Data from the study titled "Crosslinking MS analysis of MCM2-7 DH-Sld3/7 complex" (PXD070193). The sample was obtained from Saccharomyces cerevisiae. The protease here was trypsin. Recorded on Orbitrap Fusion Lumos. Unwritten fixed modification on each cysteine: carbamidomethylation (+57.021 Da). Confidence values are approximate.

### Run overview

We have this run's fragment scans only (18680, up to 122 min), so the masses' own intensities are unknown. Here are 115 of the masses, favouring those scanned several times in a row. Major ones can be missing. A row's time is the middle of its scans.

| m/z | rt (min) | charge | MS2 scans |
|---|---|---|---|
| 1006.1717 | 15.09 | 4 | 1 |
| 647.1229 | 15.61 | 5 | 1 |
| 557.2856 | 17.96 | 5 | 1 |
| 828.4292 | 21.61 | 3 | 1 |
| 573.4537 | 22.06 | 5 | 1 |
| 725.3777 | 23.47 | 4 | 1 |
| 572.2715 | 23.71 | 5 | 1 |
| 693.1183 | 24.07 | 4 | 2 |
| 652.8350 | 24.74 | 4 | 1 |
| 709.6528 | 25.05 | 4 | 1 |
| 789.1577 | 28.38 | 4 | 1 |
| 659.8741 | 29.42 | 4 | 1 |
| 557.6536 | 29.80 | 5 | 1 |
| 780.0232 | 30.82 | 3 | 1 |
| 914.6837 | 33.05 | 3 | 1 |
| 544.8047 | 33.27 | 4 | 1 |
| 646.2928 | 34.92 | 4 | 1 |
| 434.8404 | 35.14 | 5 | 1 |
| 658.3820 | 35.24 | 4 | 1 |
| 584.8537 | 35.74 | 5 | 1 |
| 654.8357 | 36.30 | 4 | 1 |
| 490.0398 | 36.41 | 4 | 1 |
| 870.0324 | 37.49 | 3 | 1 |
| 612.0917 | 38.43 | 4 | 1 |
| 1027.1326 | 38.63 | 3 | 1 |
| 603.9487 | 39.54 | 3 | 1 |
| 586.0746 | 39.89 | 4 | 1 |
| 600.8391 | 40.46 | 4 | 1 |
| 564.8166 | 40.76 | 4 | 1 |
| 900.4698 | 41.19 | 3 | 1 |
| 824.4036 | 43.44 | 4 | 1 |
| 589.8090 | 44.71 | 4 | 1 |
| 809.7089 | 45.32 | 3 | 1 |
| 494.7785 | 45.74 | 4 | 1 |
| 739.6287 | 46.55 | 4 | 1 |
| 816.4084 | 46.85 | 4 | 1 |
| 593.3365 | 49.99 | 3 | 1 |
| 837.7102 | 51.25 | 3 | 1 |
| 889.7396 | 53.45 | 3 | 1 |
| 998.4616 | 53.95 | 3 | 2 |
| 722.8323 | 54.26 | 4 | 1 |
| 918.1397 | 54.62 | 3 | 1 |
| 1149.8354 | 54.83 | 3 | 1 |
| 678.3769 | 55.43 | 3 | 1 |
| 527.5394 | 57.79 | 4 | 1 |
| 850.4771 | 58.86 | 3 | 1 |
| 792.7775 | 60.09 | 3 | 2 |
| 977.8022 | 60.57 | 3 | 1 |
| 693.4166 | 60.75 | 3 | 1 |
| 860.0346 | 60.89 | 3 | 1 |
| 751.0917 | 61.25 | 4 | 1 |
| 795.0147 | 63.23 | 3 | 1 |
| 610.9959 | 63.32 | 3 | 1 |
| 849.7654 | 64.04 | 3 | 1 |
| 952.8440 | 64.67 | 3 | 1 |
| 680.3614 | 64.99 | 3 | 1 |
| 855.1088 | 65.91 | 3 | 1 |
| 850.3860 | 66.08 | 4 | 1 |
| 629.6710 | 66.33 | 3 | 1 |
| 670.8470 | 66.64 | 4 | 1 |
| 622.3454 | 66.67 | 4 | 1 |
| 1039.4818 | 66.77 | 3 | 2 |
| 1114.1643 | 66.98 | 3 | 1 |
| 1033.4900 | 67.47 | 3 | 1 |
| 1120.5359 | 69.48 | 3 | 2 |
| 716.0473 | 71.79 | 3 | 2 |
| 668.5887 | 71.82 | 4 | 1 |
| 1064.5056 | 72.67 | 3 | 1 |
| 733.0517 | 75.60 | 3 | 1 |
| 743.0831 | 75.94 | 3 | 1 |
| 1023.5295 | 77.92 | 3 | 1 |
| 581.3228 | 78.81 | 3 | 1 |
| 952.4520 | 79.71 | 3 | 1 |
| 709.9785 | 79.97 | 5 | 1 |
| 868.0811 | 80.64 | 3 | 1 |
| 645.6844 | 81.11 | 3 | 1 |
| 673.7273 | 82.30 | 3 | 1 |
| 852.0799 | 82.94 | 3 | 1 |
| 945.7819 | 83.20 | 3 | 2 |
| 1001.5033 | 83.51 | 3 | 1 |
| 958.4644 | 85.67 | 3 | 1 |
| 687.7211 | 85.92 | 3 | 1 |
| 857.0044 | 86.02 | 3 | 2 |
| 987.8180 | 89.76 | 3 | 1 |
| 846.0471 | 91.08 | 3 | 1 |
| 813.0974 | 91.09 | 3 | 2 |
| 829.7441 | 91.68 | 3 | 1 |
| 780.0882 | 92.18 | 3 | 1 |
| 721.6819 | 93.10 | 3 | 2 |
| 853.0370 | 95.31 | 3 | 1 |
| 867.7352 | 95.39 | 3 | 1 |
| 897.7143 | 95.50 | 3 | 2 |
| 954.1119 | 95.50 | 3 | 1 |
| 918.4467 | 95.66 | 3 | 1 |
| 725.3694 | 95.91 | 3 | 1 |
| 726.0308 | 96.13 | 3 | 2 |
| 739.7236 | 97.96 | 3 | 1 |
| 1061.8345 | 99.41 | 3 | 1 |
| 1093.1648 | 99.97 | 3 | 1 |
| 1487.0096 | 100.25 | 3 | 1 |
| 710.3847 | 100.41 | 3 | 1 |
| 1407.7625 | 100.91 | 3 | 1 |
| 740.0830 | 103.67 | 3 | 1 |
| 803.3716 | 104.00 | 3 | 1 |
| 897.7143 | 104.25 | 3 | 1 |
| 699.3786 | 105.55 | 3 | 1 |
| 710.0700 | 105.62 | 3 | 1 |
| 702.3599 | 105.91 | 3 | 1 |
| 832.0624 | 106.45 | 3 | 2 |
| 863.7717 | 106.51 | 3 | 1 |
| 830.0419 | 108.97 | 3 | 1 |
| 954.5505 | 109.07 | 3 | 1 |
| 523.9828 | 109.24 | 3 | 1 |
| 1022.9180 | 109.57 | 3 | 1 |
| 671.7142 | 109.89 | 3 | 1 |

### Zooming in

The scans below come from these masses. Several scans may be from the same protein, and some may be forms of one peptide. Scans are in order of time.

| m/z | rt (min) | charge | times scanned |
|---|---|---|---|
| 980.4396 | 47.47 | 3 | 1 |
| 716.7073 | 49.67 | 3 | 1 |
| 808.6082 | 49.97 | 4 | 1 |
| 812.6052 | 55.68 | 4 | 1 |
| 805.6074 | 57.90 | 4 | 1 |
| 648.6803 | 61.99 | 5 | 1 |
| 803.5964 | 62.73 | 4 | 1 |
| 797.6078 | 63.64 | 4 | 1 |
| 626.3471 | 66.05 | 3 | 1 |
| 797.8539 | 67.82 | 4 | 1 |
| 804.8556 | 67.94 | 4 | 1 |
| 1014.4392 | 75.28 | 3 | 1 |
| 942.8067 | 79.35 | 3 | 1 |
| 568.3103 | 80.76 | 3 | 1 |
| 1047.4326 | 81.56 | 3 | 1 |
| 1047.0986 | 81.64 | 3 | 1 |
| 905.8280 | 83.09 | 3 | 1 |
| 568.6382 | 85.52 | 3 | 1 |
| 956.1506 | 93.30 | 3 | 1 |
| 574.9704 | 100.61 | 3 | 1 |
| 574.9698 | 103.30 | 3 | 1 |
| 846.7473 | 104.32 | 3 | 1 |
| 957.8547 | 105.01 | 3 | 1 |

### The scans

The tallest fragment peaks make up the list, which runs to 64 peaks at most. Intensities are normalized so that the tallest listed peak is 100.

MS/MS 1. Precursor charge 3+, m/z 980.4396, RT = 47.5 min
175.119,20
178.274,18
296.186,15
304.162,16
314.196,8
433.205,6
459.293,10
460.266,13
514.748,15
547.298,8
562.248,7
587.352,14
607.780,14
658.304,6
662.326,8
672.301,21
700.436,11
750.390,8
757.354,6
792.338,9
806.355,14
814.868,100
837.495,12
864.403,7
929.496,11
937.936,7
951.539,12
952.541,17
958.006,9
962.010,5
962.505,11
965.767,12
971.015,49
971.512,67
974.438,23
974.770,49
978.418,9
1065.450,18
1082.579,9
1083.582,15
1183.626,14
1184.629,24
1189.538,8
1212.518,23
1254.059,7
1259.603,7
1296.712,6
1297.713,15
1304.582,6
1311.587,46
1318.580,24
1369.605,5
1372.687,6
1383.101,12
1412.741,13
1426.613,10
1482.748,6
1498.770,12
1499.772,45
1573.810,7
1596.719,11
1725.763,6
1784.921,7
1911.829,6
Peaks accounted for: {"175.119": "y1 +R", "304.162": "y2 +E", "433.205": "y3 +E", "562.248": "y4 +E", "792.338": "y6 +TE", "978.418": "y7 +W", "1065.450": "y8 +S", "1212.518": "y9 +F", "1311.587": "y10 +V", "1426.613": "y11 +D", "1596.719": "y13 +GL", "1725.763": "y14 +E", "1911.829": "y16 +GE", "514.748": "b9 2+", "607.780": "b11 2+ +GE", "672.301": "b12 2+ +E", "757.354": "b14 2+ +GL", "814.868": "b15 2+ +D", "864.403": "b16 2+ +V", "937.936": "b17 2+ +F", "1189.538": "b21 2+", "1254.059": "b22 2+ +E", "1318.580": "b23 2+ +E", "1383.101": "b24 2+ +E", "296.186": "b2-NH3", "806.355": "b15-NH3 2+", "974.438": "precursor-H2O 3+", "974.770": "precursor-NH3 3+"}
Peptide matches: {"RREGNTANEGEEGLDVFSWTEEEER": 0.99}
Protein: DNA replication licensing factor MCM2 (MCM2, P29469)

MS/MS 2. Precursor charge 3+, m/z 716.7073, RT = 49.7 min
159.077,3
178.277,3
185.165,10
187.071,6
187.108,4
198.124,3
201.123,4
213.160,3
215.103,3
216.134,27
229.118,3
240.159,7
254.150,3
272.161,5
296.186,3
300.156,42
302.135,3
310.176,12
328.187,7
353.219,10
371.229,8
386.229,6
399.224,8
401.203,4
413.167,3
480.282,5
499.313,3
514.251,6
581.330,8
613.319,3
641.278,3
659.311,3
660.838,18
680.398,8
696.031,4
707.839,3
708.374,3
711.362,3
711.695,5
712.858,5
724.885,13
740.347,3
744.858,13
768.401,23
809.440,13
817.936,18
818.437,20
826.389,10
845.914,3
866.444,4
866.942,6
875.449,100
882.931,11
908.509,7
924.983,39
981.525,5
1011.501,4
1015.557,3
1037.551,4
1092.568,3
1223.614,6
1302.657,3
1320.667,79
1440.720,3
Peaks accounted for: {"310.176": "y2 +YK", "480.282": "y4 +GI", "581.330": "y5 +T", "680.398": "y6 +V", "809.440": "y7 +E", "908.509": "y8 +V", "1037.551": "y9 +E", "1223.614": "y11 +GE", "1320.667": "y12 +P", "660.838": "y12 2+", "724.885": "y13 2+ +K", "768.401": "y14 2+ +S", "817.936": "y15 2+ +V", "875.449": "y16 2+ +D", "924.983": "y17 2+ +V", "981.525": "y18 2+ +L", "187.071": "b2 +AD", "300.156": "b3 +L", "399.224": "b4 +V", "514.251": "b5 +D", "613.319": "b6 +V", "1302.657": "y12-H2O", "866.444": "y16-H2O 2+", "866.942": "y16-NH3 2+", "159.077": "a2", "272.161": "a3", "371.229": "a4", "185.165": "internal LV-CO", "187.108": "internal VS", "198.124": "internal SK-H2O", "201.123": "internal VT", "213.160": "internal LV", "215.103": "internal VD", "216.134": "internal SK", "229.118": "internal DL", "302.135": "internal DVS", "328.187": "internal DLV", "401.203": "internal VDVS", "413.167": "internal PGEE", "641.278": "internal PGEEVE", "818.437": "y15 2+ isotope"}
Peptide matches: {"ADLVDVSKPGEEVEVTGIYK": 0.99}
Protein: DNA replication licensing factor MCM2 (MCM2, P29469)

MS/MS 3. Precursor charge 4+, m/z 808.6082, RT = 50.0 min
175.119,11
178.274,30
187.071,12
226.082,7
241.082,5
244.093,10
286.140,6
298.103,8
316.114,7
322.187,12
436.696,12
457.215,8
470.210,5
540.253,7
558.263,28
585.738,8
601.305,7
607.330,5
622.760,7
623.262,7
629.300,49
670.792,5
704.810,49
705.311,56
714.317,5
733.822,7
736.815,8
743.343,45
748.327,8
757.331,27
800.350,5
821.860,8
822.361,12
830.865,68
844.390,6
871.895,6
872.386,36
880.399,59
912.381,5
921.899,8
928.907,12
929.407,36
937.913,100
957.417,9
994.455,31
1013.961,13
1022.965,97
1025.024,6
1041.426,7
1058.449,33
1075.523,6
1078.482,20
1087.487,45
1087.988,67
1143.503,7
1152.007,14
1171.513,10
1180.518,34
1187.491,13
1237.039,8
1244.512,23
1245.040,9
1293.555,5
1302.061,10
Peaks accounted for: {"175.119": "y1 +R", "322.187": "y2 +F", "607.330": "y4 +RE", "994.455": "y7 +EEE", "757.331": "y11 2+", "830.865": "y12 2+ +F", "880.399": "y13 2+ +V", "937.913": "y14 2+ +D", "1022.965": "y16 2+ +GL", "1087.487": "y17 2+ +E", "1152.007": "y18 2+ +E", "1180.518": "y19 2+ +G", "1245.040": "y20 2+ +E", "1302.061": "y21 2+ +N", "457.215": "b4", "558.263": "b5 +T", "629.300": "b6 +A", "743.343": "b7 +N", "872.386": "b8 +E", "436.696": "b8 2+", "929.407": "b9 +G", "1058.449": "b10 +E", "1187.491": "b11 +E", "1244.512": "b12 +G", "622.760": "b12 2+", "736.815": "b14 2+ +LD", "704.810": "y10-H2O 2+", "748.327": "y11-H2O 2+", "821.860": "y12-H2O 2+", "928.907": "y14-H2O 2+", "1013.961": "y16-H2O 2+", "1078.482": "y17-H2O 2+", "1143.503": "y18-NH3 2+", "1171.513": "y19-H2O 2+", "1293.555": "y21-NH3 2+", "540.253": "b5-H2O", "912.381": "b9-NH3", "1041.426": "b10-NH3", "585.738": "b11-NH3 2+", "670.792": "b13-NH3 2+", "601.305": "a6", "844.390": "a8", "187.071": "internal EG", "226.082": "internal NE-H2O", "244.093": "internal NE", "286.140": "internal GLD", "298.103": "internal EGE-H2O", "316.114": "internal EGE", "623.262": "b12 2+ isotope", "705.311": "y10-H2O 2+ isotope", "822.361": "y12-H2O 2+ isotope", "1087.988": "y17 2+ isotope"}
Peptide matches: {"REGNTANEGEEGLDVFSW[Oxidation]TEEEEREFR": 0.65}
Protein: DNA replication licensing factor MCM2 (MCM2, P29469), if the peptide is right

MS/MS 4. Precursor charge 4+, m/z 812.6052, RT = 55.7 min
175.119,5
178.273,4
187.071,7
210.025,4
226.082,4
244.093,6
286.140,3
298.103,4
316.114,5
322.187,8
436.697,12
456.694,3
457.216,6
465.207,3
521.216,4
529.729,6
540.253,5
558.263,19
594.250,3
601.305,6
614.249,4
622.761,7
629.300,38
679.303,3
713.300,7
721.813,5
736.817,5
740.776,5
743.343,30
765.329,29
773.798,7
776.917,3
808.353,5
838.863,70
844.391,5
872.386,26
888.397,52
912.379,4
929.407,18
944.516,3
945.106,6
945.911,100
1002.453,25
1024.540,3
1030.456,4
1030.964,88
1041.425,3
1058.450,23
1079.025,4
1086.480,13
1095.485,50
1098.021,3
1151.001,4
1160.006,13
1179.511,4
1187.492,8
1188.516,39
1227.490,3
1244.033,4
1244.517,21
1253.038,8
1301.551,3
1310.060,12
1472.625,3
Peaks accounted for: {"175.119": "y1 +R", "322.187": "y2 +F", "721.813": "y10 2+", "765.329": "y11 2+ +S", "838.863": "y12 2+ +F", "888.397": "y13 2+ +V", "945.911": "y14 2+ +D", "1002.453": "y15 2+ +L", "1030.964": "y16 2+ +G", "1095.485": "y17 2+ +E", "1160.006": "y18 2+ +E", "1188.516": "y19 2+ +G", "1253.038": "y20 2+ +E", "1310.060": "y21 2+ +N", "457.216": "b4", "558.263": "b5 +T", "629.300": "b6 +A", "743.343": "b7 +N", "872.386": "b8 +E", "436.697": "b8 2+", "929.407": "b9 +G", "465.207": "b9 2+", "1058.450": "b10 +E", "529.729": "b10 2+", "1187.492": "b11 +E", "594.250": "b11 2+", "1244.517": "b12 +G", "622.761": "b12 2+", "679.303": "b13 2+ +L", "1472.625": "b14 +D", "736.817": "b14 2+", "713.300": "y10-NH3 2+", "1086.480": "y17-H2O 2+", "1151.001": "y18-H2O 2+", "1179.511": "y19-H2O 2+", "1244.033": "y20-H2O 2+", "1301.551": "y21-NH3 2+", "540.253": "b5-H2O", "912.379": "b9-NH3", "456.694": "b9-NH3 2+", "1041.425": "b10-NH3", "521.216": "b10-NH3 2+", "1227.490": "b12-NH3", "614.249": "b12-NH3 2+", "601.305": "a6", "844.391": "a8", "1030.456": "a10", "808.353": "precursor-NH3 4+", "187.071": "internal EG", "226.082": "internal NE-H2O", "244.093": "internal NE", "286.140": "internal GLD", "298.103": "internal EGE-H2O", "316.114": "internal EGE"}
Peptide matches: {"REGNTANEGEEGLDVFSW[Dioxidation]TEEEEREFR": 0.80}
Protein: DNA replication licensing factor MCM2 (MCM2, P29469), if the peptide is right

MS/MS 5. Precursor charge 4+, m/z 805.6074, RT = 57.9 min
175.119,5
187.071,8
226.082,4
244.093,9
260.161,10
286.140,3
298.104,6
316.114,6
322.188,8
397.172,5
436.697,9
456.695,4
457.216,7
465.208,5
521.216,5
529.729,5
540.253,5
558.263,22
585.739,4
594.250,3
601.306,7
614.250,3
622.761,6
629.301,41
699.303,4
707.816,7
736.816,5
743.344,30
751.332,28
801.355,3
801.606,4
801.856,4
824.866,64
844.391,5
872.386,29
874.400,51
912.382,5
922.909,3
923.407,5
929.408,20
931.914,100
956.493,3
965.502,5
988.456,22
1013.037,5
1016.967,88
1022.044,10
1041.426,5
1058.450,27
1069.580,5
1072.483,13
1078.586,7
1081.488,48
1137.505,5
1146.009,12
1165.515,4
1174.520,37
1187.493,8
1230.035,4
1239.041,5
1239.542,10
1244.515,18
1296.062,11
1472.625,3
Peaks accounted for: {"175.119": "y1 +R", "322.188": "y2 +F", "707.816": "y10 2+", "751.332": "y11 2+ +S", "824.866": "y12 2+ +F", "874.400": "y13 2+ +V", "931.914": "y14 2+ +D", "988.456": "y15 2+ +L", "1016.967": "y16 2+ +G", "1081.488": "y17 2+ +E", "1146.009": "y18 2+ +E", "1174.520": "y19 2+ +G", "1239.041": "y20 2+ +E", "1296.062": "y21 2+ +N", "457.216": "b4", "558.263": "b5 +T", "629.301": "b6 +A", "743.344": "b7 +N", "872.386": "b8 +E", "436.697": "b8 2+", "929.408": "b9 +G", "465.208": "b9 2+", "1058.450": "b10 +E", "529.729": "b10 2+", "1187.493": "b11 +E", "594.250": "b11 2+", "1244.515": "b12 +G", "622.761": "b12 2+", "1472.625": "b14 +LD", "736.816": "b14 2+", "699.303": "y10-NH3 2+", "922.909": "y14-H2O 2+", "923.407": "y14-NH3 2+", "1072.483": "y17-H2O 2+", "1137.505": "y18-NH3 2+", "1165.515": "y19-H2O 2+", "1230.035": "y20-H2O 2+", "540.253": "b5-H2O", "912.382": "b9-NH3", "456.695": "b9-NH3 2+", "1041.426": "b10-NH3", "521.216": "b10-NH3 2+", "585.739": "b11-NH3 2+", "614.250": "b12-NH3 2+", "601.306": "a6", "844.391": "a8", "801.355": "precursor-NH3 4+", "187.071": "internal EG", "226.082": "internal NE-H2O", "244.093": "internal NE", "286.140": "internal GLD", "298.104": "internal EGE-H2O", "316.114": "internal EGE", "801.606": "precursor-NH3 4+ isotope", "801.856": "precursor-NH3 4+ 2nd isotope", "1239.542": "y20 2+ isotope"}
Peptide matches: {"REGNTANEGEEGLDVFSW[Trp->Kynurenin]TEEEEREFR": 0.80}
Protein: DNA replication licensing factor MCM2 (MCM2, P29469), if the peptide is right

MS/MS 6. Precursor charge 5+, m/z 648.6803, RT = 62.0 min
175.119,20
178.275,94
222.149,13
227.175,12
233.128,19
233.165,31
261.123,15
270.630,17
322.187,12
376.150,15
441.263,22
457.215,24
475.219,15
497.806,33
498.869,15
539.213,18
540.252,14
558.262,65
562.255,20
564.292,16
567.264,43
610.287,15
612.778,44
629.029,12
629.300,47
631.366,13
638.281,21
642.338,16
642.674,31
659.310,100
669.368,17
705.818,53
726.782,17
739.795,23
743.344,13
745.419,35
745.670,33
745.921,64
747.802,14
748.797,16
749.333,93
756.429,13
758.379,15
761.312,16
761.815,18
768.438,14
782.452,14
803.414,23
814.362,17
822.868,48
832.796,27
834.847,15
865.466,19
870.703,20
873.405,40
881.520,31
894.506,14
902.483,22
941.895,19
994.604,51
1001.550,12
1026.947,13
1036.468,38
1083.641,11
Peaks accounted for: {"175.119": "y1 +R", "322.187": "y2 +F", "562.255": "y8 2+", "612.778": "y9 2+ +T", "705.818": "y10 2+ +W", "749.333": "y11 2+ +S", "822.868": "y12 2+ +F", "941.895": "y14 2+ +D[Cation:Al]V", "1026.947": "y16 2+ +GL", "457.215": "b4", "558.262": "b5 +T", "629.300": "b6 +A", "743.344": "b7 +N", "748.797": "b14 2+", "814.362": "y12-NH3 2+", "540.252": "b5-H2O", "270.630": "b5-H2O 2+", "739.795": "b14-H2O 2+"}
Peptide matches: {"REGNTANEGEEGLDVFSWTEEEEREFR with an aluminium ion in place of three protons (+23.958 Da); the site is not settled": 0.90}
Protein: DNA replication licensing factor MCM2 (MCM2, P29469)

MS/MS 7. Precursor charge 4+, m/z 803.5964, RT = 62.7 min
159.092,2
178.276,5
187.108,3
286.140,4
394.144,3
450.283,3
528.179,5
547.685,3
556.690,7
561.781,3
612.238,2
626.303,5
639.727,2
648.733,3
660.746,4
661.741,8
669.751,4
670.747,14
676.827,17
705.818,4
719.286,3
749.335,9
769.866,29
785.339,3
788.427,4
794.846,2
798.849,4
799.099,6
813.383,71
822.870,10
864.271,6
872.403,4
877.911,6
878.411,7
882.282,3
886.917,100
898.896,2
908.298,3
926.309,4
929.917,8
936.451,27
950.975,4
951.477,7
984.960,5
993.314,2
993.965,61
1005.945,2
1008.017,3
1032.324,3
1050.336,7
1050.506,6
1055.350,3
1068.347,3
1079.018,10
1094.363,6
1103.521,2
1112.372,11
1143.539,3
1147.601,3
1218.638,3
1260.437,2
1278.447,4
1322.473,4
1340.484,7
Peaks accounted for: {"450.283": "y3 +FRK", "561.781": "y8 2+", "626.303": "y9 2+ +E", "676.827": "y10 2+ +T", "769.866": "y11 2+ +W", "813.383": "y12 2+ +S", "886.917": "y13 2+ +F", "936.451": "y14 2+ +V", "993.965": "y15 2+ +D", "1050.506": "y16 2+ +L", "1079.018": "y17 2+ +G", "1143.539": "y18 2+ +E", "926.309": "b9", "1055.350": "b10 +E", "1112.372": "b11 +G", "1340.484": "b13 +LD", "877.911": "y13-H2O 2+", "878.411": "y13-NH3 2+", "984.960": "y15-H2O 2+", "908.298": "b9-H2O", "1094.363": "b11-H2O", "1322.473": "b13-H2O", "799.099": "precursor-H2O 4+", "286.140": "internal GLD", "159.092": "imm(W)"}
Peptide matches: {"EGNTANEGEEGLDVFSWTEEEEREFRK + an aluminium ion in place of three protons (+23.958 Da) (site open)": 0.40}
Protein: DNA replication licensing factor MCM2 (MCM2, P29469), if the peptide is right

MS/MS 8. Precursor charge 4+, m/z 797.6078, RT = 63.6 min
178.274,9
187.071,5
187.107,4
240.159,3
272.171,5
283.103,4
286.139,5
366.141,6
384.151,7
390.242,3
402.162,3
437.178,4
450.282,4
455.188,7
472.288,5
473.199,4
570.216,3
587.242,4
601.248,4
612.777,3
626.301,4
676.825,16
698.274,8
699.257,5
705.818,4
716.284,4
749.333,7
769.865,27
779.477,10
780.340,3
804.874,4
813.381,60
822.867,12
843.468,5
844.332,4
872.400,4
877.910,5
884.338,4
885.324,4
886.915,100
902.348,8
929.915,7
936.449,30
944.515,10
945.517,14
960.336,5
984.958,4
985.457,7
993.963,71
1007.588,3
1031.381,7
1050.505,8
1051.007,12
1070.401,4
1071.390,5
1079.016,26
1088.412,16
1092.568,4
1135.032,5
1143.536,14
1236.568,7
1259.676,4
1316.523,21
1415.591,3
Peaks accounted for: {"450.282": "y3 +FRK", "626.301": "y9 2+", "676.825": "y10 2+ +T", "769.865": "y11 2+ +W", "813.381": "y12 2+ +S", "886.915": "y13 2+ +F", "936.449": "y14 2+ +V", "993.963": "y15 2+ +D", "1050.505": "y16 2+ +L", "1079.016": "y17 2+ +G", "1143.536": "y18 2+ +E", "1236.568": "y20 2+ +GE", "187.071": "b2 +EG", "402.162": "b4 +NT", "473.199": "b5 +A", "587.242": "b6 +N", "716.284": "b7 +E", "902.348": "b9 +GE", "1031.381": "b10 +E", "1088.412": "b11 +G", "1316.523": "b13 +LD", "1415.591": "b14 +V", "804.874": "y12-NH3 2+", "877.910": "y13-H2O 2+", "984.958": "y15-H2O 2+", "985.457": "y15-NH3 2+", "1135.032": "y18-NH3 2+", "283.103": "b3-H2O", "384.151": "b4-H2O", "455.188": "b5-H2O", "570.216": "b6-NH3", "698.274": "b7-H2O", "699.257": "b7-NH3", "884.338": "b9-H2O", "885.324": "b9-NH3", "1070.401": "b11-H2O", "1071.390": "b11-NH3", "286.139": "internal GLD", "1051.007": "y16 2+ isotope"}
Peptide matches: {"EGNTANEGEEGLDVFSWTEEEEREFRK": 0.99}
Protein: DNA replication licensing factor MCM2 (MCM2, P29469)

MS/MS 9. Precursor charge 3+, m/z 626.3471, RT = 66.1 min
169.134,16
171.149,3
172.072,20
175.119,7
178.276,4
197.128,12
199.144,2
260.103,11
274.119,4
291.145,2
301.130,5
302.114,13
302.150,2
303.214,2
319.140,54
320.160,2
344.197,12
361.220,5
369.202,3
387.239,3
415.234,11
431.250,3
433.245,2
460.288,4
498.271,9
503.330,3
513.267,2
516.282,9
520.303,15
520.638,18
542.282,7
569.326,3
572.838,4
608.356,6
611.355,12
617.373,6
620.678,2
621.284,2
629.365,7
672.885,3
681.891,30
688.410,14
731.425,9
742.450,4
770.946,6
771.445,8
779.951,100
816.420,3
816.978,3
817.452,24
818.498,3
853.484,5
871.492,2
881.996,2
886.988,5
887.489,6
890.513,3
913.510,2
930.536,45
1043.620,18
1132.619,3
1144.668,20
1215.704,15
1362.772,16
Peaks accounted for: {"175.119": "y1 +R", "303.214": "y2 +K", "503.330": "y4 +SI", "617.373": "y5 +N", "688.410": "y6 +A", "817.452": "y7 +E", "930.536": "y8 +I", "1043.620": "y9 +I", "1144.668": "y10 +T", "572.838": "y10 2+", "1215.704": "y11 +A", "608.356": "y11 2+", "1362.772": "y12 +F", "681.891": "y12 2+", "731.425": "y13 2+ +V", "779.951": "y14 2+ +P", "520.303": "y14 3+", "853.484": "y15 2+ +F", "569.326": "y15 3+", "881.996": "y16 2+ +G", "172.072": "b2 +NG", "319.140": "b3 +F", "913.510": "y8-NH3", "672.885": "y12-H2O 2+", "770.946": "y14-H2O 2+", "301.130": "b3-H2O", "302.114": "b3-NH3", "291.145": "a3", "620.678": "precursor-NH3 3+", "169.134": "internal PV-CO", "197.128": "internal PV", "302.150": "internal GFP", "320.160": "internal FAT", "344.197": "internal FPV", "415.234": "internal PVFA", "433.245": "internal FATI", "516.282": "internal PVFAT", "629.365": "internal PVFATI", "520.638": "y14 3+ isotope", "771.445": "y14-H2O 2+ isotope"}
Peptide matches: {"NGFPVFATIIEANSIKR": 0.99}
Protein: DNA replication licensing factor MCM2 (MCM2, P29469)

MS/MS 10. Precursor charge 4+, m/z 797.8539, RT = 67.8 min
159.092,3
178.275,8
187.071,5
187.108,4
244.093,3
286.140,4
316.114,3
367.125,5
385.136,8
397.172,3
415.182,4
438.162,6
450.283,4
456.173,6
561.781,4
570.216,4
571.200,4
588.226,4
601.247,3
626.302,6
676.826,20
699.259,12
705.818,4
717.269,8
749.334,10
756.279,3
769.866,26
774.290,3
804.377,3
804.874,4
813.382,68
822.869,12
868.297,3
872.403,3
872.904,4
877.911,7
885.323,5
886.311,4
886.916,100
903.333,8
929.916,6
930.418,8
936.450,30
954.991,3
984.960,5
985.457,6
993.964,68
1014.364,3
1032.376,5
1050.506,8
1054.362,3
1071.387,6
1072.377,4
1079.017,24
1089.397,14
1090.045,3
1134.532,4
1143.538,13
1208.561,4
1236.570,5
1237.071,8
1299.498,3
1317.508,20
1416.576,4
Relative to scan 8, this peptide measures about 0.98 Da heavier. Recurring here: that scan's y12 2+, y13 2+, y14 2+, y15 2+, y16 2+, y17 2+, y18 2+ and y20 2+. Shifted by that mass: that scan's b6 to 588.226, b7 to 717.269, b9 to 903.333, b10 to 1032.376, b11 to 1089.397.
Peaks accounted for: {"450.283": "y3 +FRK", "561.781": "y8 2+", "626.302": "y9 2+ +E", "676.826": "y10 2+ +T", "769.866": "y11 2+ +W", "813.382": "y12 2+ +S", "886.916": "y13 2+ +F", "936.450": "y14 2+ +V", "993.964": "y15 2+ +D", "1050.506": "y16 2+ +L", "1079.017": "y17 2+ +G", "1143.538": "y18 2+ +E", "1236.570": "y20 2+ +GE", "187.071": "b2 +EG", "588.226": "b6", "717.269": "b7 +E", "774.290": "b8 +G", "903.333": "b9 +E", "1032.376": "b10 +E", "1089.397": "b11 +G", "1317.508": "b13 +LD", "1416.576": "b14 +V", "804.377": "y12-H2O 2+", "804.874": "y12-NH3 2+", "877.911": "y13-H2O 2+", "984.960": "y15-H2O 2+", "985.457": "y15-NH3 2+", "1134.532": "y18-H2O 2+", "385.136": "b4-H2O", "456.173": "b5-H2O", "570.216": "b6-H2O", "571.200": "b6-NH3", "699.259": "b7-H2O", "756.279": "b8-H2O", "885.323": "b9-H2O", "886.311": "b9-NH3", "1014.364": "b10-H2O", "1071.387": "b11-H2O", "1072.377": "b11-NH3", "1299.498": "b13-H2O", "244.093": "internal NE", "286.140": "internal GLD", "316.114": "internal EGE", "415.182": "internal EGLD", "159.092": "imm(W)", "1237.071": "y20 2+ isotope"}
Peptide matches: {"EGN[Deamidated]TANEGEEGLDVFSWTEEEEREFRK": 0.95}
Protein: DNA replication licensing factor MCM2 (MCM2, P29469)

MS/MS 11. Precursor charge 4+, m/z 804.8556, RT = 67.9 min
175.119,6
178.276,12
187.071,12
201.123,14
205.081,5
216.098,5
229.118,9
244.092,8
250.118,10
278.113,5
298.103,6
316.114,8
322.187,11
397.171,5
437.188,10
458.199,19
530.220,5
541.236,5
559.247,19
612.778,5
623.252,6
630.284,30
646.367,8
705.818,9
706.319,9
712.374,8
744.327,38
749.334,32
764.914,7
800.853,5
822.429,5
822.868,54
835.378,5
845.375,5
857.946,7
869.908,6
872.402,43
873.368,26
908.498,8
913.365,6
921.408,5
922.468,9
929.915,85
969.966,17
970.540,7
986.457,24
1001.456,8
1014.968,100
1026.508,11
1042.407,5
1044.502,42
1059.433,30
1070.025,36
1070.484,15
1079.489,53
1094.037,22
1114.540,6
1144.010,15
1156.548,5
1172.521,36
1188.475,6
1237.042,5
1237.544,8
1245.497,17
Compared with scan 6, this peptide measures about 22.97 Da lighter. Shared peaks include scan 6's y1, y2, y9 2+, y10 2+, y11 2+ and y12 2+.
Peaks accounted for: {"175.119": "y1 +R", "322.187": "y2 +F", "612.778": "y9 2+", "705.818": "y10 2+ +W", "749.334": "y11 2+ +S", "822.868": "y12 2+ +F", "872.402": "y13 2+ +V", "929.915": "y14 2+ +D", "986.457": "y15 2+ +L", "1014.968": "y16 2+ +G", "1079.489": "y17 2+ +E", "1144.010": "y18 2+ +E", "1172.521": "y19 2+ +G", "1237.042": "y20 2+ +E", "458.199": "b4", "559.247": "b5 +T", "630.284": "b6 +A", "744.327": "b7 +N", "873.368": "b8 +E", "437.188": "b8 2+", "1059.433": "b10 +GE", "530.220": "b10 2+", "1188.475": "b11 +E", "1245.497": "b12 +G", "623.252": "b12 2+", "921.408": "y14-NH3 2+", "1070.484": "y17-H2O 2+", "541.236": "b5-H2O", "913.365": "b9-NH3", "1042.407": "b10-NH3", "845.375": "a8", "187.071": "internal EG", "201.123": "internal LD-CO", "216.098": "internal NE-CO", "229.118": "internal LD", "244.092": "internal NE", "298.103": "internal EGE-H2O", "316.114": "internal EGE", "706.319": "y10 2+ isotope", "1237.544": "y20 2+ isotope"}
Peptide matches: {"REGN[Deamidated]TANEGEEGLDVFSWTEEEEREFR": 0.95}
Protein: DNA replication licensing factor MCM2 (MCM2, P29469)

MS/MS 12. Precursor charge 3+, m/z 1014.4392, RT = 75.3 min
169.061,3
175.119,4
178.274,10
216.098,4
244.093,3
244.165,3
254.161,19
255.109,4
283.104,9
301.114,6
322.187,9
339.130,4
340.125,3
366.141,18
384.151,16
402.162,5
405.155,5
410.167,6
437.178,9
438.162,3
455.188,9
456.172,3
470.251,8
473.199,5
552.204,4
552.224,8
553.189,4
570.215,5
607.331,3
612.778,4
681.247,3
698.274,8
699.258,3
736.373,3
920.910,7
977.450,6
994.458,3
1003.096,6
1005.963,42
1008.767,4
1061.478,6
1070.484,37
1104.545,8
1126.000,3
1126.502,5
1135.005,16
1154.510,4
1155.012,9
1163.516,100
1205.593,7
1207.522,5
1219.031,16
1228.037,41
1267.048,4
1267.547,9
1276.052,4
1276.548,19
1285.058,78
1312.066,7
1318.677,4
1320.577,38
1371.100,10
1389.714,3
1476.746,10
Peaks accounted for: {"175.119": "y1 +R", "322.187": "y2 +F", "607.331": "y4 +RE", "736.373": "y5 +E", "994.458": "y7 +EE", "612.778": "y9 2+ +TE", "920.910": "y14 2+", "977.450": "y15 2+ +L", "1005.963": "y16 2+ +G", "1070.484": "y17 2+ +E", "1135.005": "y18 2+ +E", "1163.516": "y19 2+ +G", "1228.037": "y20 2+ +E", "1285.058": "y21 2+ +N", "1320.577": "y22 2+ +A", "1371.100": "y23 2+ +T", "301.114": "b3 +EGN", "402.162": "b4 +T", "473.199": "b5 +A", "1207.522": "y9-NH3", "1061.478": "y17-H2O 2+", "1126.000": "y18-H2O 2+", "1126.502": "y18-NH3 2+", "1154.510": "y19-H2O 2+", "1155.012": "y19-NH3 2+", "1219.031": "y20-H2O 2+", "1276.052": "y21-H2O 2+", "1276.548": "y21-NH3 2+", "1312.066": "y22-NH3 2+", "169.061": "b2-H2O", "283.104": "b3-H2O", "384.151": "b4-H2O", "455.188": "b5-H2O", "456.172": "b5-NH3", "570.215": "b6-NH3", "698.274": "b7-H2O", "699.258": "b7-NH3", "1008.767": "precursor-NH3 3+", "216.098": "internal NT", "244.093": "internal NE"}
Peptide matches: {"EGNTANEGEEGLD[Dehydrated]VFSWTEEEEREFR": 0.45, "EGNTANEGEEGLDVFS[Dehydrated]WTEEEEREFR": 0.40}
Protein: DNA replication licensing factor MCM2 (MCM2, P29469)

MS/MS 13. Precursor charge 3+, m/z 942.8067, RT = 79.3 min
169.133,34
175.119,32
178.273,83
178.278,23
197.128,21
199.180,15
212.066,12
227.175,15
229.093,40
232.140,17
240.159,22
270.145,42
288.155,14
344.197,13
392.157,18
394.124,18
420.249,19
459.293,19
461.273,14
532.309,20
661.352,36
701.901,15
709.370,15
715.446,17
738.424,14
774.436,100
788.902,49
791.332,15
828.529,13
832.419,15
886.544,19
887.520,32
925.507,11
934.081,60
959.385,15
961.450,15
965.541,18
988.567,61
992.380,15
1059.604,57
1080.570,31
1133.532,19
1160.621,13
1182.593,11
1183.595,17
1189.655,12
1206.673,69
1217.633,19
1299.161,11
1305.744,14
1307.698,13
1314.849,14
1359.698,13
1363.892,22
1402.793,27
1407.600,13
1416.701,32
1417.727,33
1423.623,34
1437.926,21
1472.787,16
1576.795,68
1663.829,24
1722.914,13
Peaks accounted for: {"461.273": "y4", "532.309": "y5 +A", "661.352": "y6 +E", "774.436": "y7 +I", "887.520": "y8 +I", "988.567": "y9 +T", "1059.604": "y10 +A", "1206.673": "y11 +F", "1305.744": "y12 +V", "1402.793": "y13 +P", "701.901": "y13 2+", "925.507": "y17 2+", "1217.633": "y23 2+", "1299.161": "y24 2+ +Y", "229.093": "b2 +NN", "392.157": "b3 +Y", "791.332": "b7", "1423.623": "b13", "1189.655": "y11-NH3", "212.066": "b2-NH3", "959.385": "b9-NH3", "344.197": "internal FPV"}
Peptide matches: {"NNYDGNLNAKN[Deamidated]GFPVFATIIEANSIK as its M+1 isotope": 0.90}
Protein: DNA replication licensing factor MCM2 (MCM2, P29469)

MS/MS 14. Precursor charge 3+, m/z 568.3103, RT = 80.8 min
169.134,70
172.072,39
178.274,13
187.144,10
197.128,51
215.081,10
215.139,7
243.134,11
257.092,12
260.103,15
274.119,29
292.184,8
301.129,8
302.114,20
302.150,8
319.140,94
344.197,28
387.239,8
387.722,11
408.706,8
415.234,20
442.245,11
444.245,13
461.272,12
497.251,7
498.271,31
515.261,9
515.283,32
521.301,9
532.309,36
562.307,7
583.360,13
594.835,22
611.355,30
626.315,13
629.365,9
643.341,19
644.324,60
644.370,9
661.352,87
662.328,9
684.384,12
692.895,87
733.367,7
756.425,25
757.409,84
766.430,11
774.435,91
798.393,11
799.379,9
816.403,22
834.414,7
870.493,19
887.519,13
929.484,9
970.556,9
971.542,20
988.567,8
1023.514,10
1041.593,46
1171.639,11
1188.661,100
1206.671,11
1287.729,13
Compared with scan 9, this peptide measures about 174.11 Da lighter. The peaks in common include scan 9's b2 and b3. Shifted by that mass, divided by the ion's charge: scan 9's y10 to 970.556 (y9 here), y11 to 1041.593 (y10 here), y11 2+ to 521.301 (y10 2+ here), y12 to 1188.661 (y11 here), y12 2+ to 594.835 (y11 2+ here).
Peaks accounted for: {"461.272": "y4", "532.309": "y5 +A", "661.352": "y6 +E", "774.435": "y7 +I", "387.722": "y7 2+", "887.519": "y8 +I", "970.556": "y9 +T[Dehydrated]", "1041.593": "y10 +A", "521.301": "y10 2+", "1188.661": "y11 +F", "594.835": "y11 2+", "1287.729": "y12 +V", "644.370": "y12 2+", "692.895": "y13 2+ +P", "766.430": "y14 2+ +F", "172.072": "b2 +NG", "319.140": "b3 +F", "515.261": "b5 +PV", "662.328": "b6 +F", "733.367": "b7 +A", "816.403": "b8 +T[Dehydrated]", "929.484": "b9 +I", "444.245": "y4-NH3", "515.283": "y5-NH3", "643.341": "y6-H2O", "756.425": "y7-H2O", "757.409": "y7-NH3", "870.493": "y8-NH3", "1171.639": "y11-NH3", "684.384": "y13-NH3 2+", "301.129": "b3-H2O", "302.114": "b3-NH3", "497.251": "b5-H2O", "644.324": "b6-H2O", "798.393": "b8-H2O", "799.379": "b8-NH3", "562.307": "precursor-H2O 3+", "169.134": "internal PV-CO", "197.128": "internal PV", "215.139": "internal IE-CO", "243.134": "internal IE", "302.150": "internal GFP", "344.197": "internal FPV", "415.234": "internal PVFA", "498.271": "internal PVFAT[Dehydrated]", "611.355": "internal PVFAT[Dehydrated]I"}
Peptide matches: {"NGFPVFAT[Dehydrated]IIEANSIK": 0.90}
Protein: DNA replication licensing factor MCM2 (MCM2, P29469)

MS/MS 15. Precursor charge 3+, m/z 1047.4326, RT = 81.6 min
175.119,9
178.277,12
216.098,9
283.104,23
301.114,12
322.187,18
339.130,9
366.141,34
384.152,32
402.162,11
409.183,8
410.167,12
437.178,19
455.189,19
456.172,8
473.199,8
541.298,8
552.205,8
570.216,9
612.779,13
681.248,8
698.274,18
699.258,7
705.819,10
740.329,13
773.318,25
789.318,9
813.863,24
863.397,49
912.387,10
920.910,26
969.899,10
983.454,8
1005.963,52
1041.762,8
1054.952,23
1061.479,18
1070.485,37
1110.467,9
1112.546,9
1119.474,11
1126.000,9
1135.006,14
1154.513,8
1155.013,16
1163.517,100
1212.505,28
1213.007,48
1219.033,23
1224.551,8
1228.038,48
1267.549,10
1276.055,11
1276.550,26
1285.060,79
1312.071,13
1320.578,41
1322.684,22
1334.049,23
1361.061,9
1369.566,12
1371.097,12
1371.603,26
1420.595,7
Peaks accounted for: {"175.119": "y1 +R", "322.187": "y2 +F", "1224.551": "y9", "612.779": "y9 2+", "705.819": "y10 2+ +W", "789.318": "y11 2+ +S[Phospho]", "912.387": "y13 2+ +VF", "969.899": "y14 2+ +D", "1054.952": "y16 2+ +GL", "1119.474": "y17 2+ +E", "1212.505": "y19 2+ +GE", "1334.049": "y21 2+ +NE", "1369.566": "y22 2+ +A", "301.114": "b3 +EGN", "402.162": "b4 +T", "473.199": "b5 +A", "740.329": "y11-H3PO4 2+", "813.863": "y12-H3PO4 2+", "863.397": "y13-H3PO4 2+", "920.910": "y14-H3PO4 2+", "1005.963": "y16-H3PO4 2+", "1070.485": "y17-H3PO4 2+", "1110.467": "y17-H2O 2+", "1135.006": "y18-H3PO4 2+", "1163.517": "y19-H3PO4 2+", "1228.038": "y20-H3PO4 2+", "1285.060": "y21-H3PO4 2+", "1320.578": "y22-H3PO4 2+", "1361.061": "y22-NH3 2+", "1371.097": "y23-H3PO4 2+", "283.104": "b3-H2O", "384.152": "b4-H2O", "455.189": "b5-H2O", "456.172": "b5-NH3", "570.216": "b6-NH3", "698.274": "b7-H2O", "699.258": "b7-NH3", "216.098": "internal NT", "1213.007": "y19 2+ isotope", "1371.603": "y23-H3PO4 2+ isotope"}
Peptide matches: {"EGNTANEGEEGLDVFS[Phospho]WTEEEEREFR as its M+1 isotope": 0.99}
Protein: DNA replication licensing factor MCM2 (MCM2, P29469)

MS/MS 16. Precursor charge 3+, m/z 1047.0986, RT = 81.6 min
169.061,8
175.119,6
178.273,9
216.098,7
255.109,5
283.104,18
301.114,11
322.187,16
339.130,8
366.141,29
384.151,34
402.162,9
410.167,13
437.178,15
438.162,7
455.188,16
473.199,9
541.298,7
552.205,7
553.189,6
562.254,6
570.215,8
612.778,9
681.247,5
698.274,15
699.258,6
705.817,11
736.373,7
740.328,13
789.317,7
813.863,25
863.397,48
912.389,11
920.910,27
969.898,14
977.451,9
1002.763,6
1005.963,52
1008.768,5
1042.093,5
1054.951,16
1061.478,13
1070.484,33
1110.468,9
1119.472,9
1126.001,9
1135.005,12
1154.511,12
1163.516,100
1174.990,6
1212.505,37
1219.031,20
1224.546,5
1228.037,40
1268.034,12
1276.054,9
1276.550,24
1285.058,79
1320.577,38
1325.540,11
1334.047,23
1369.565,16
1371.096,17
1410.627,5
Compared with scan 8, the neutral mass is about 48.13 Da lighter. The peaks in common include that scan's b4 and b5. Shifted by that mass, divided by the ion's charge: that scan's y12 2+ to 789.317 (y11 2+ here), y14 2+ to 912.389 (y13 2+ here), y15 2+ to 969.898 (y14 2+ here), y17 2+ to 1054.951 (y16 2+ here), y18 2+ to 1119.472 (y17 2+ here).
Peaks accounted for: {"175.119": "y1 +R", "322.187": "y2 +F", "736.373": "y5 +ERE", "562.254": "y8 2+ +EEE", "1224.546": "y9 +T", "612.778": "y9 2+", "1410.627": "y10 +W", "705.817": "y10 2+", "789.317": "y11 2+ +S[Phospho]", "912.389": "y13 2+ +VF", "969.898": "y14 2+ +D", "1054.951": "y16 2+ +GL", "1119.472": "y17 2+ +E", "1212.505": "y19 2+ +GE", "1334.047": "y21 2+ +NE", "1369.565": "y22 2+ +A", "301.114": "b3 +EGN", "402.162": "b4 +T", "473.199": "b5 +A", "740.328": "y11-H3PO4 2+", "813.863": "y12-H3PO4 2+", "863.397": "y13-H3PO4 2+", "920.910": "y14-H3PO4 2+", "1005.963": "y16-H3PO4 2+", "1070.484": "y17-H3PO4 2+", "1110.468": "y17-H2O 2+", "1135.005": "y18-H3PO4 2+", "1174.990": "y18-H2O 2+", "1163.516": "y19-H3PO4 2+", "1228.037": "y20-H3PO4 2+", "1285.058": "y21-H3PO4 2+", "1325.540": "y21-NH3 2+", "1320.577": "y22-H3PO4 2+", "1371.096": "y23-H3PO4 2+", "169.061": "b2-H2O", "283.104": "b3-H2O", "384.151": "b4-H2O", "455.188": "b5-H2O", "570.215": "b6-NH3", "698.274": "b7-H2O", "699.258": "b7-NH3", "216.098": "internal NT"}
Peptide matches: {"EGNTANEGEEGLDVFS[Phospho]WTEEEEREFR": 0.99}
Protein: DNA replication licensing factor MCM2 (MCM2, P29469)

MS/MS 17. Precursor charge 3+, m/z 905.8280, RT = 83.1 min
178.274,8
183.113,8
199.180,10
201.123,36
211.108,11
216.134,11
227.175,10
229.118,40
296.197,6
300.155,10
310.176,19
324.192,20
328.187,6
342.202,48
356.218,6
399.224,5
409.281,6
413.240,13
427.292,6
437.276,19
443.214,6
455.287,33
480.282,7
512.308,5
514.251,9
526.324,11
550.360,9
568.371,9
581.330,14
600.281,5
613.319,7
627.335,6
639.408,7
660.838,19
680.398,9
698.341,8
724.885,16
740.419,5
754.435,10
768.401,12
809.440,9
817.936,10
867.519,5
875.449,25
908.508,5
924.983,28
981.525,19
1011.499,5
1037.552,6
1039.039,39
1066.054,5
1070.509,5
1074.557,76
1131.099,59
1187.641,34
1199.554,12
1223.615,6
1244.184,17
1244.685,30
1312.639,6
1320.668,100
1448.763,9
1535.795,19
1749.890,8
Relative to scan 2, the neutral mass is about 567.36 Da heavier. Recurring here: scan 2's y12, y12 2+, y13 2+, y14 2+, y15 2+, y16 2+, y17 2+ and y18 2+. Shifted by that mass: scan 2's b2 to 754.435 (b7 here), b3 to 867.519 (b8 here).
Peaks accounted for: {"310.176": "y2 +YK", "480.282": "y4 +GI", "581.330": "y5 +T", "680.398": "y6 +V", "809.440": "y7 +E", "908.508": "y8 +V", "1037.552": "y9 +E", "1223.615": "y11 +GE", "1320.668": "y12 +P", "660.838": "y12 2+", "1448.763": "y13 +K", "724.885": "y13 2+", "1535.795": "y14 +S", "768.401": "y14 2+", "817.936": "y15 2+ +V", "1749.890": "y16 +D", "875.449": "y16 2+", "924.983": "y17 2+ +V", "981.525": "y18 2+ +L", "1039.039": "y19 2+ +D", "1074.557": "y20 2+ +A", "1131.099": "y21 2+ +L", "1187.641": "y22 2+ +L", "1244.184": "y23 2+ +I", "229.118": "b2 +EV", "342.202": "b3 +I", "455.287": "b4 +L", "568.371": "b5 +L", "639.408": "b6 +A", "754.435": "b7 +D", "867.519": "b8 +L", "1066.054": "y20-NH3 2+", "211.108": "b2-H2O", "324.192": "b3-H2O", "437.276": "b4-H2O", "550.360": "b5-H2O", "201.123": "a2", "427.292": "a4", "199.180": "internal IL-CO", "216.134": "internal SK", "227.175": "internal IL", "300.155": "internal LAD", "328.187": "internal DLV", "399.224": "internal ADLV", "413.240": "internal LLAD", "443.214": "internal DLVD", "1244.685": "y23 2+ isotope"}
Peptide matches: {"EVILLADLVDVSKPGEEVEVTGIYK": 0.99}
Protein: DNA replication licensing factor MCM2 (MCM2, P29469)

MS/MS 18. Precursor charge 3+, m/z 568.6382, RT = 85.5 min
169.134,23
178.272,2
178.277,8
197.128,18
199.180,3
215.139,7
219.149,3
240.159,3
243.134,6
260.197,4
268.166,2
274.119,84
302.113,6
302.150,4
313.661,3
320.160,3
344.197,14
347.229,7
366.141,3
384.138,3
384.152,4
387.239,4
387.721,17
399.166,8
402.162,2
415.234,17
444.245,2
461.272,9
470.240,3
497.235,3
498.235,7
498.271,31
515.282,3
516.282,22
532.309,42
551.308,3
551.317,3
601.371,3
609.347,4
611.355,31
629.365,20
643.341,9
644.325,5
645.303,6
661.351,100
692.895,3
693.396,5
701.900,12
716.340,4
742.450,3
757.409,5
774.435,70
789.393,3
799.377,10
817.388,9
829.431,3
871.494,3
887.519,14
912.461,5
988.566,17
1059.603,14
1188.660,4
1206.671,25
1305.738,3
Compared with scan 14, the neutral mass is about 0.98 Da heavier. Recurring here: scan 14's y4, y5, y6, y7, y7 2+ and y8. Shifted by that mass: scan 14's b8 to 817.388.
Peaks accounted for: {"260.197": "y2 +IK", "347.229": "y3 +S", "461.272": "y4 +N", "532.309": "y5 +A", "661.351": "y6 +E", "774.435": "y7 +I", "387.721": "y7 2+", "887.519": "y8 +I", "988.566": "y9 +T", "1059.603": "y10 +A", "1206.671": "y11 +F", "1305.738": "y12 +V", "701.900": "y13 2+ +P", "302.113": "b3 +N[Ammonia-loss]GF", "399.166": "b4 +P", "498.235": "b5 +V", "645.303": "b6 +F", "716.340": "b7 +A", "817.388": "b8 +T", "444.245": "y4-NH3", "515.282": "y5-NH3", "643.341": "y6-H2O", "644.325": "y6-NH3", "757.409": "y7-NH3", "1188.660": "y11-H2O", "692.895": "y13-H2O 2+", "799.377": "b8-H2O", "912.461": "b9-H2O", "274.119": "a3", "470.240": "a5", "789.393": "a8", "169.134": "internal PV-CO", "197.128": "internal PV", "215.139": "internal TI", "243.134": "internal IE", "302.150": "internal GFP", "320.160": "internal FAT", "344.197": "internal FPV", "402.162": "internal EANS", "415.234": "internal PVFA", "516.282": "internal PVFAT", "629.365": "internal PVFATI", "693.396": "y13-H2O 2+ isotope"}
Peptide matches: {"N[Ammonia-loss]GFPVFATIIEANSIK": 0.70}
Protein: DNA replication licensing factor MCM2 (MCM2, P29469), if the peptide is right

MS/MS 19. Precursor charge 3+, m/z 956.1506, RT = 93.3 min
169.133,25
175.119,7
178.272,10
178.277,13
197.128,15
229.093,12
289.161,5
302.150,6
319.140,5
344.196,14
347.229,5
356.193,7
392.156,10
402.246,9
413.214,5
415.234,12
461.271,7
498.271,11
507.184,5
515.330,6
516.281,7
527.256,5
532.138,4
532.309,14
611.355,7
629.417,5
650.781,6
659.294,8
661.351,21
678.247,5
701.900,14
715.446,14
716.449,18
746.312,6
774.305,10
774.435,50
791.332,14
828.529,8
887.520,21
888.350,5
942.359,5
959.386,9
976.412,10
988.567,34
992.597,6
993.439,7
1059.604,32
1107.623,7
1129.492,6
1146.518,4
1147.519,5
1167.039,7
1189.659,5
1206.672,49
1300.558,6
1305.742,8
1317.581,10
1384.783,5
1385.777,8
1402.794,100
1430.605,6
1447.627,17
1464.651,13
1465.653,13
Compared with scan 14, the neutral mass is about 1163.52 Da heavier. The peaks in common include that scan's y4, y5, y6, y7 and y8.
Peaks accounted for: {"347.229": "y3 +SIK", "461.271": "y4 +N", "532.309": "y5 +A", "661.351": "y6 +E", "774.435": "y7 +I", "887.520": "y8 +I", "988.567": "y9 +T", "1059.604": "y10 +A", "1206.672": "y11 +F", "1305.742": "y12 +V", "1402.794": "y13 +P", "701.900": "y13 2+", "229.093": "b2 +NN", "392.156": "b3 +Y", "507.184": "b4 +D", "678.247": "b6 +GN", "791.332": "b7 +L", "976.412": "b9 +NA", "1146.518": "b10 +K[Acetyl]", "1317.581": "b12 +NG", "659.294": "b12 2+", "1464.651": "b13 +F", "1384.783": "y13-H2O", "1385.777": "y13-NH3", "774.305": "b7-NH3", "888.350": "b8-NH3", "959.386": "b9-NH3", "1129.492": "b10-NH3", "1300.558": "b12-NH3", "650.781": "b12-NH3 2+", "1447.627": "b13-NH3", "169.133": "internal PV-CO", "197.128": "internal PV", "302.150": "internal GFP", "319.140": "internal NGF", "344.196": "internal FPV", "356.193": "internal NAK[Acetyl]", "413.214": "internal NLNA", "415.234": "internal PVFA", "516.281": "internal PVFAT", "1147.519": "b10 isotope", "1465.653": "b13 isotope"}
Peptide matches: {"NNYDGNLNAK[Acetyl]NGFPVFATIIEANSIK": 0.90}
Protein: DNA replication licensing factor MCM2 (MCM2, P29469)

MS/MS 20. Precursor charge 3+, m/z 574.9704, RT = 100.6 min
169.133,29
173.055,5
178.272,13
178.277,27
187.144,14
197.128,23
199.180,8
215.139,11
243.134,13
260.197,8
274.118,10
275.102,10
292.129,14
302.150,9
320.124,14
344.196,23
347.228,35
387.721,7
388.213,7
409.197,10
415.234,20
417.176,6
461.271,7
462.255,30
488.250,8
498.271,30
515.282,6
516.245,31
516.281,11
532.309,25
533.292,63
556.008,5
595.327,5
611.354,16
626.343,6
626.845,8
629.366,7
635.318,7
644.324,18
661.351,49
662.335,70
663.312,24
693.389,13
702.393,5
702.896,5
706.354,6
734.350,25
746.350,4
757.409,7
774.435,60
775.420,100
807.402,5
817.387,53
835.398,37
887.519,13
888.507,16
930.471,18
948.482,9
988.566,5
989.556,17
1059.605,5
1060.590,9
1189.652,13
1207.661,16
Peaks accounted for: {"260.197": "y2 +IK", "347.228": "y3 +S", "462.255": "y4 +N[Deamidated]", "533.292": "y5 +A", "662.335": "y6 +E", "775.420": "y7 +I", "388.213": "y7 2+", "888.507": "y8 +I", "989.556": "y9 +T", "1060.590": "y10 +A", "1207.661": "y11 +F", "702.393": "y13 2+ +PV", "173.055": "b2 +N[Deamidated]G", "320.124": "b3 +F", "417.176": "b4 +P", "516.245": "b5 +V", "663.312": "b6 +F", "734.350": "b7 +A", "835.398": "b8 +T", "948.482": "b9 +I", "515.282": "y5-H2O", "644.324": "y6-H2O", "757.409": "y7-H2O", "1189.652": "y11-H2O", "595.327": "y11-H2O 2+", "693.389": "y13-H2O 2+", "817.387": "b8-H2O", "930.471": "b9-H2O", "292.129": "a3", "488.250": "a5", "635.318": "a6", "706.354": "a7", "807.402": "a8", "169.133": "internal PV-CO", "187.144": "internal TI-CO", "197.128": "internal PV", "215.139": "internal TI", "243.134": "internal IE", "302.150": "internal GFP", "344.196": "internal FPV", "415.234": "internal PVFA", "516.281": "internal PVFAT", "629.366": "internal PVFATI", "702.896": "y13 2+ isotope"}
Peptide matches: {"N[Deamidated]GFPVFATIIEAN[Deamidated]SIK": 0.98}
Protein: DNA replication licensing factor MCM2 (MCM2, P29469)

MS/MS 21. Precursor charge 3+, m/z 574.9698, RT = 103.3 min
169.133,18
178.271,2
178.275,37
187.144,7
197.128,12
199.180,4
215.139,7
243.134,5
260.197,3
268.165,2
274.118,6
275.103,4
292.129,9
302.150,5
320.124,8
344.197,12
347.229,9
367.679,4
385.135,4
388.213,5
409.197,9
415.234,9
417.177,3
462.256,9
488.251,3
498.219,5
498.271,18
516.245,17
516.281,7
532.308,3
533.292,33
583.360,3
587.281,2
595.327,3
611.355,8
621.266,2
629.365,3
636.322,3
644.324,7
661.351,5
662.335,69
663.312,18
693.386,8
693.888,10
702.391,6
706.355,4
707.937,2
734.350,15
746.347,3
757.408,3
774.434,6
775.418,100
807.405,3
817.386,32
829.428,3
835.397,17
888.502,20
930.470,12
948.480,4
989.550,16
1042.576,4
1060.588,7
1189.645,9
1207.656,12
Same precursor as scan 20, but 3 min later. Recurring here: that scan's y6, y7, y7 2+, y8, y9, y10, y11 and y13 2+.
Peaks accounted for: {"260.197": "y2 +IK", "347.229": "y3 +S", "462.256": "y4 +N[Deamidated]", "533.292": "y5 +A", "662.335": "y6 +E", "775.418": "y7 +I", "388.213": "y7 2+", "888.502": "y8 +I", "989.550": "y9 +T", "1060.588": "y10 +A", "1207.656": "y11 +F", "702.391": "y13 2+ +PV", "320.124": "b3 +N[Deamidated]GF", "417.177": "b4 +P", "516.245": "b5 +V", "663.312": "b6 +F", "734.350": "b7 +A", "835.397": "b8 +T", "948.480": "b9 +I", "644.324": "y6-H2O", "757.408": "y7-H2O", "1042.576": "y10-H2O", "1189.645": "y11-H2O", "595.327": "y11-H2O 2+", "693.386": "y13-H2O 2+", "817.386": "b8-H2O", "930.470": "b9-H2O", "292.129": "a3", "488.251": "a5", "706.355": "a7", "807.405": "a8", "169.133": "internal PV-CO", "187.144": "internal TI-CO", "197.128": "internal PV", "215.139": "internal TI", "243.134": "internal IE", "302.150": "internal GFP", "344.197": "internal FPV", "415.234": "internal PVFA", "516.281": "internal PVFAT", "629.365": "internal PVFATI", "693.888": "y13-H2O 2+ isotope"}
Peptide matches: {"N[Deamidated]GFPVFATIIEAN[Deamidated]SIK": 0.98}
Protein: DNA replication licensing factor MCM2 (MCM2, P29469)

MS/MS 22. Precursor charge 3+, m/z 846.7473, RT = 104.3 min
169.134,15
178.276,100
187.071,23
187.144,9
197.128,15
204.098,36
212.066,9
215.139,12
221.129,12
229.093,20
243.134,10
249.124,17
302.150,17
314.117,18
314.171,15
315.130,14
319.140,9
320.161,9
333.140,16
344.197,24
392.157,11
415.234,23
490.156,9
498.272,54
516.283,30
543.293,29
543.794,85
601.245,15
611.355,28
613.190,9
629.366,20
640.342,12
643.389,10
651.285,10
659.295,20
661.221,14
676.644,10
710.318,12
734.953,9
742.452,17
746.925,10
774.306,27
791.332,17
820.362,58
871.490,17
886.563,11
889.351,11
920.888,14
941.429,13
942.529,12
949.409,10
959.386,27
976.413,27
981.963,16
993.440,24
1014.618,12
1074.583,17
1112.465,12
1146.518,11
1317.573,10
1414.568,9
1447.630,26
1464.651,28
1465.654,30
Against scan 19, this peptide measures about 328.21 Da lighter. Recurring here: scan 19's b2, b3, b7, b9, b10, b12, b12 2+ and b13. Moved by the same mass: that scan's y5 to 204.098 (y2 here), y6 to 333.140 (y3 here), y13 to 1074.583 (y10 here).
Peaks accounted for: {"204.098": "y2 +AN", "333.140": "y3 +E", "1074.583": "y10", "229.093": "b2 +NN", "392.157": "b3 +Y", "791.332": "b7", "976.413": "b9 +NA", "1146.518": "b10 +K[Acetyl]", "1317.573": "b12 +NG", "659.295": "b12 2+", "1464.651": "b13 +F", "187.071": "y2-NH3", "315.130": "y3-H2O", "212.066": "b2-NH3", "490.156": "b4-NH3", "661.221": "b6-NH3", "774.306": "b7-NH3", "959.386": "b9-NH3", "1447.630": "b13-NH3", "302.150": "internal GFP", "314.171": "internal IEA", "319.140": "internal NGF", "320.161": "internal FAT", "344.197": "internal FPV", "415.234": "internal PVFA", "516.283": "internal PVFAT", "629.366": "internal PVFATI", "1465.654": "b13 isotope"}
Peptide matches: {"NNYDGNLNAK[Acetyl]NGFPVFATIIEAN": 0.90}
Protein: DNA replication licensing factor MCM2 (MCM2, P29469)

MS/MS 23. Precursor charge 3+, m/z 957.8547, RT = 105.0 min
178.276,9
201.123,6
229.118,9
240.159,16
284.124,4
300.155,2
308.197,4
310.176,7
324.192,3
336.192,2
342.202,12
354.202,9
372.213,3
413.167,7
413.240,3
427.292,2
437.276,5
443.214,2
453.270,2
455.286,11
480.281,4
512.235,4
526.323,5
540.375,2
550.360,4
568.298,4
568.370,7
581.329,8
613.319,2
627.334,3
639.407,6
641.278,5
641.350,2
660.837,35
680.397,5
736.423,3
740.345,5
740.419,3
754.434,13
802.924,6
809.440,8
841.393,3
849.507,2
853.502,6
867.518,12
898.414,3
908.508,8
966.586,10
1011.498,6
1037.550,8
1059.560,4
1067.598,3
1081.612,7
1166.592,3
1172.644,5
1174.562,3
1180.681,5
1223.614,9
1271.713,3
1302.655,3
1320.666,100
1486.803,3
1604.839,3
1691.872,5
Compared with scan 17, the neutral mass is about 156.08 Da heavier. The peaks in common include that scan's b2, b3, b4, b5, b6, b7 and b8. Shifted by that mass, divided by the ion's charge: scan 17's y18 2+ to 1059.560 (y19 2+ here).
Peaks accounted for: {"1059.560": "y19 2+", "229.118": "b2 +EV", "342.202": "b3 +I", "455.286": "b4 +L", "568.370": "b5 +L", "639.407": "b6 +A", "754.434": "b7 +D", "867.518": "b8 +L", "966.586": "b9 +V", "1081.612": "b10 +D", "1180.681": "b11 +V", "324.192": "b3-H2O", "437.276": "b4-H2O", "550.360": "b5-H2O", "736.423": "b7-H2O", "849.507": "b8-H2O", "201.123": "a2", "427.292": "a4", "540.375": "a5", "284.124": "internal PGE", "300.155": "internal LAD", "413.167": "internal PGEE", "413.240": "internal LLAD", "443.214": "internal DLVD", "512.235": "internal PGEEV", "641.278": "internal PGEEVE"}
Peptide matches: {"EVILLADLVDVSKPGEEVEVTGIYK[Acetyl]N": 0.90}
Protein: DNA replication licensing factor MCM2 (MCM2, P29469)

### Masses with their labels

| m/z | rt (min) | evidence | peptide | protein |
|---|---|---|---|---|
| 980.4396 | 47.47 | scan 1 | RREGNTANEGEEGLDVFSWTEEEER | MCM2 |
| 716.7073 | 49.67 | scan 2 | ADLVDVSKPGEEVEVTGIYK | MCM2 |
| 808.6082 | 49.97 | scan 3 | REGNTANEGEEGLDVFSW[Oxidation]TEEEEREFR (uncertain) | MCM2, if the peptide is right |
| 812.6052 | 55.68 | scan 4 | REGNTANEGEEGLDVFSW[Dioxidation]TEEEEREFR (uncertain) | MCM2, if the peptide is right |
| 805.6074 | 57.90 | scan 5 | REGNTANEGEEGLDVFSW[Trp->Kynurenin]TEEEEREFR (uncertain) | MCM2, if the peptide is right |
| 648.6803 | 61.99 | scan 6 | REGNTANEGEEGLDVFSWTEEEEREFR with an aluminium ion in place of three protons (+23.958 Da) (unlocalised) | MCM2 |
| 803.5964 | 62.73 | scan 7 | EGNTANEGEEGLDVFSWTEEEEREFRK and an aluminium ion in place of three protons (+23.958 Da), position not fixed by the fragments (only a guess) | MCM2, if the peptide is right |
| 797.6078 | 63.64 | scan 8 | EGNTANEGEEGLDVFSWTEEEEREFRK | MCM2 |
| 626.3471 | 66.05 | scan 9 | NGFPVFATIIEANSIKR | MCM2 |
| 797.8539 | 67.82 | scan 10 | EGN[Deamidated]TANEGEEGLDVFSWTEEEEREFRK | MCM2 |
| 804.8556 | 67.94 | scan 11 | REGN[Deamidated]TANEGEEGLDVFSWTEEEEREFR | MCM2 |
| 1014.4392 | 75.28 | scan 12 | EGNTANEGEEGLD[Dehydrated]VFSWTEEEEREFR (site uncertain) | MCM2 |
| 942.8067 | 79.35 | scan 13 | NNYDGNLNAKN[Deamidated]GFPVFATIIEANSIK as its M+1 isotope | MCM2 |
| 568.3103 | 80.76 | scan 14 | NGFPVFAT[Dehydrated]IIEANSIK | MCM2 |
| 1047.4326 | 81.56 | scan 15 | EGNTANEGEEGLDVFS[Phospho]WTEEEEREFR as its M+1 isotope | MCM2 |
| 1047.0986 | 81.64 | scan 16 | EGNTANEGEEGLDVFS[Phospho]WTEEEEREFR | MCM2 |
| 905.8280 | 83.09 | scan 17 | EVILLADLVDVSKPGEEVEVTGIYK | MCM2 |
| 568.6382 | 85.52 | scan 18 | N[Ammonia-loss]GFPVFATIIEANSIK (uncertain) | MCM2, if the peptide is right |
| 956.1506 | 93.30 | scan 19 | NNYDGNLNAK[Acetyl]NGFPVFATIIEANSIK | MCM2 |
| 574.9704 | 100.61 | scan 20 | N[Deamidated]GFPVFATIIEAN[Deamidated]SIK | MCM2 |
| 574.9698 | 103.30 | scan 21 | N[Deamidated]GFPVFATIIEAN[Deamidated]SIK | MCM2 |
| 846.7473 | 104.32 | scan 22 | NNYDGNLNAK[Acetyl]NGFPVFATIIEAN | MCM2 |
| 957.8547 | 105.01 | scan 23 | EVILLADLVDVSKPGEEVEVTGIYK[Acetyl]N | MCM2 |

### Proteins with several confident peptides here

- Scans 1, 2, 6, 8, 9, 10, 11, 12, 13, 14, 15, 16, 17, 19, 20, 21, 22 and 23: 11 peptides of DNA replication licensing factor MCM2 (MCM2, P29469). These scans cover residues 407-486 of its 868 residues. Scans 3, 4, 5, 7 and 18 may belong here too.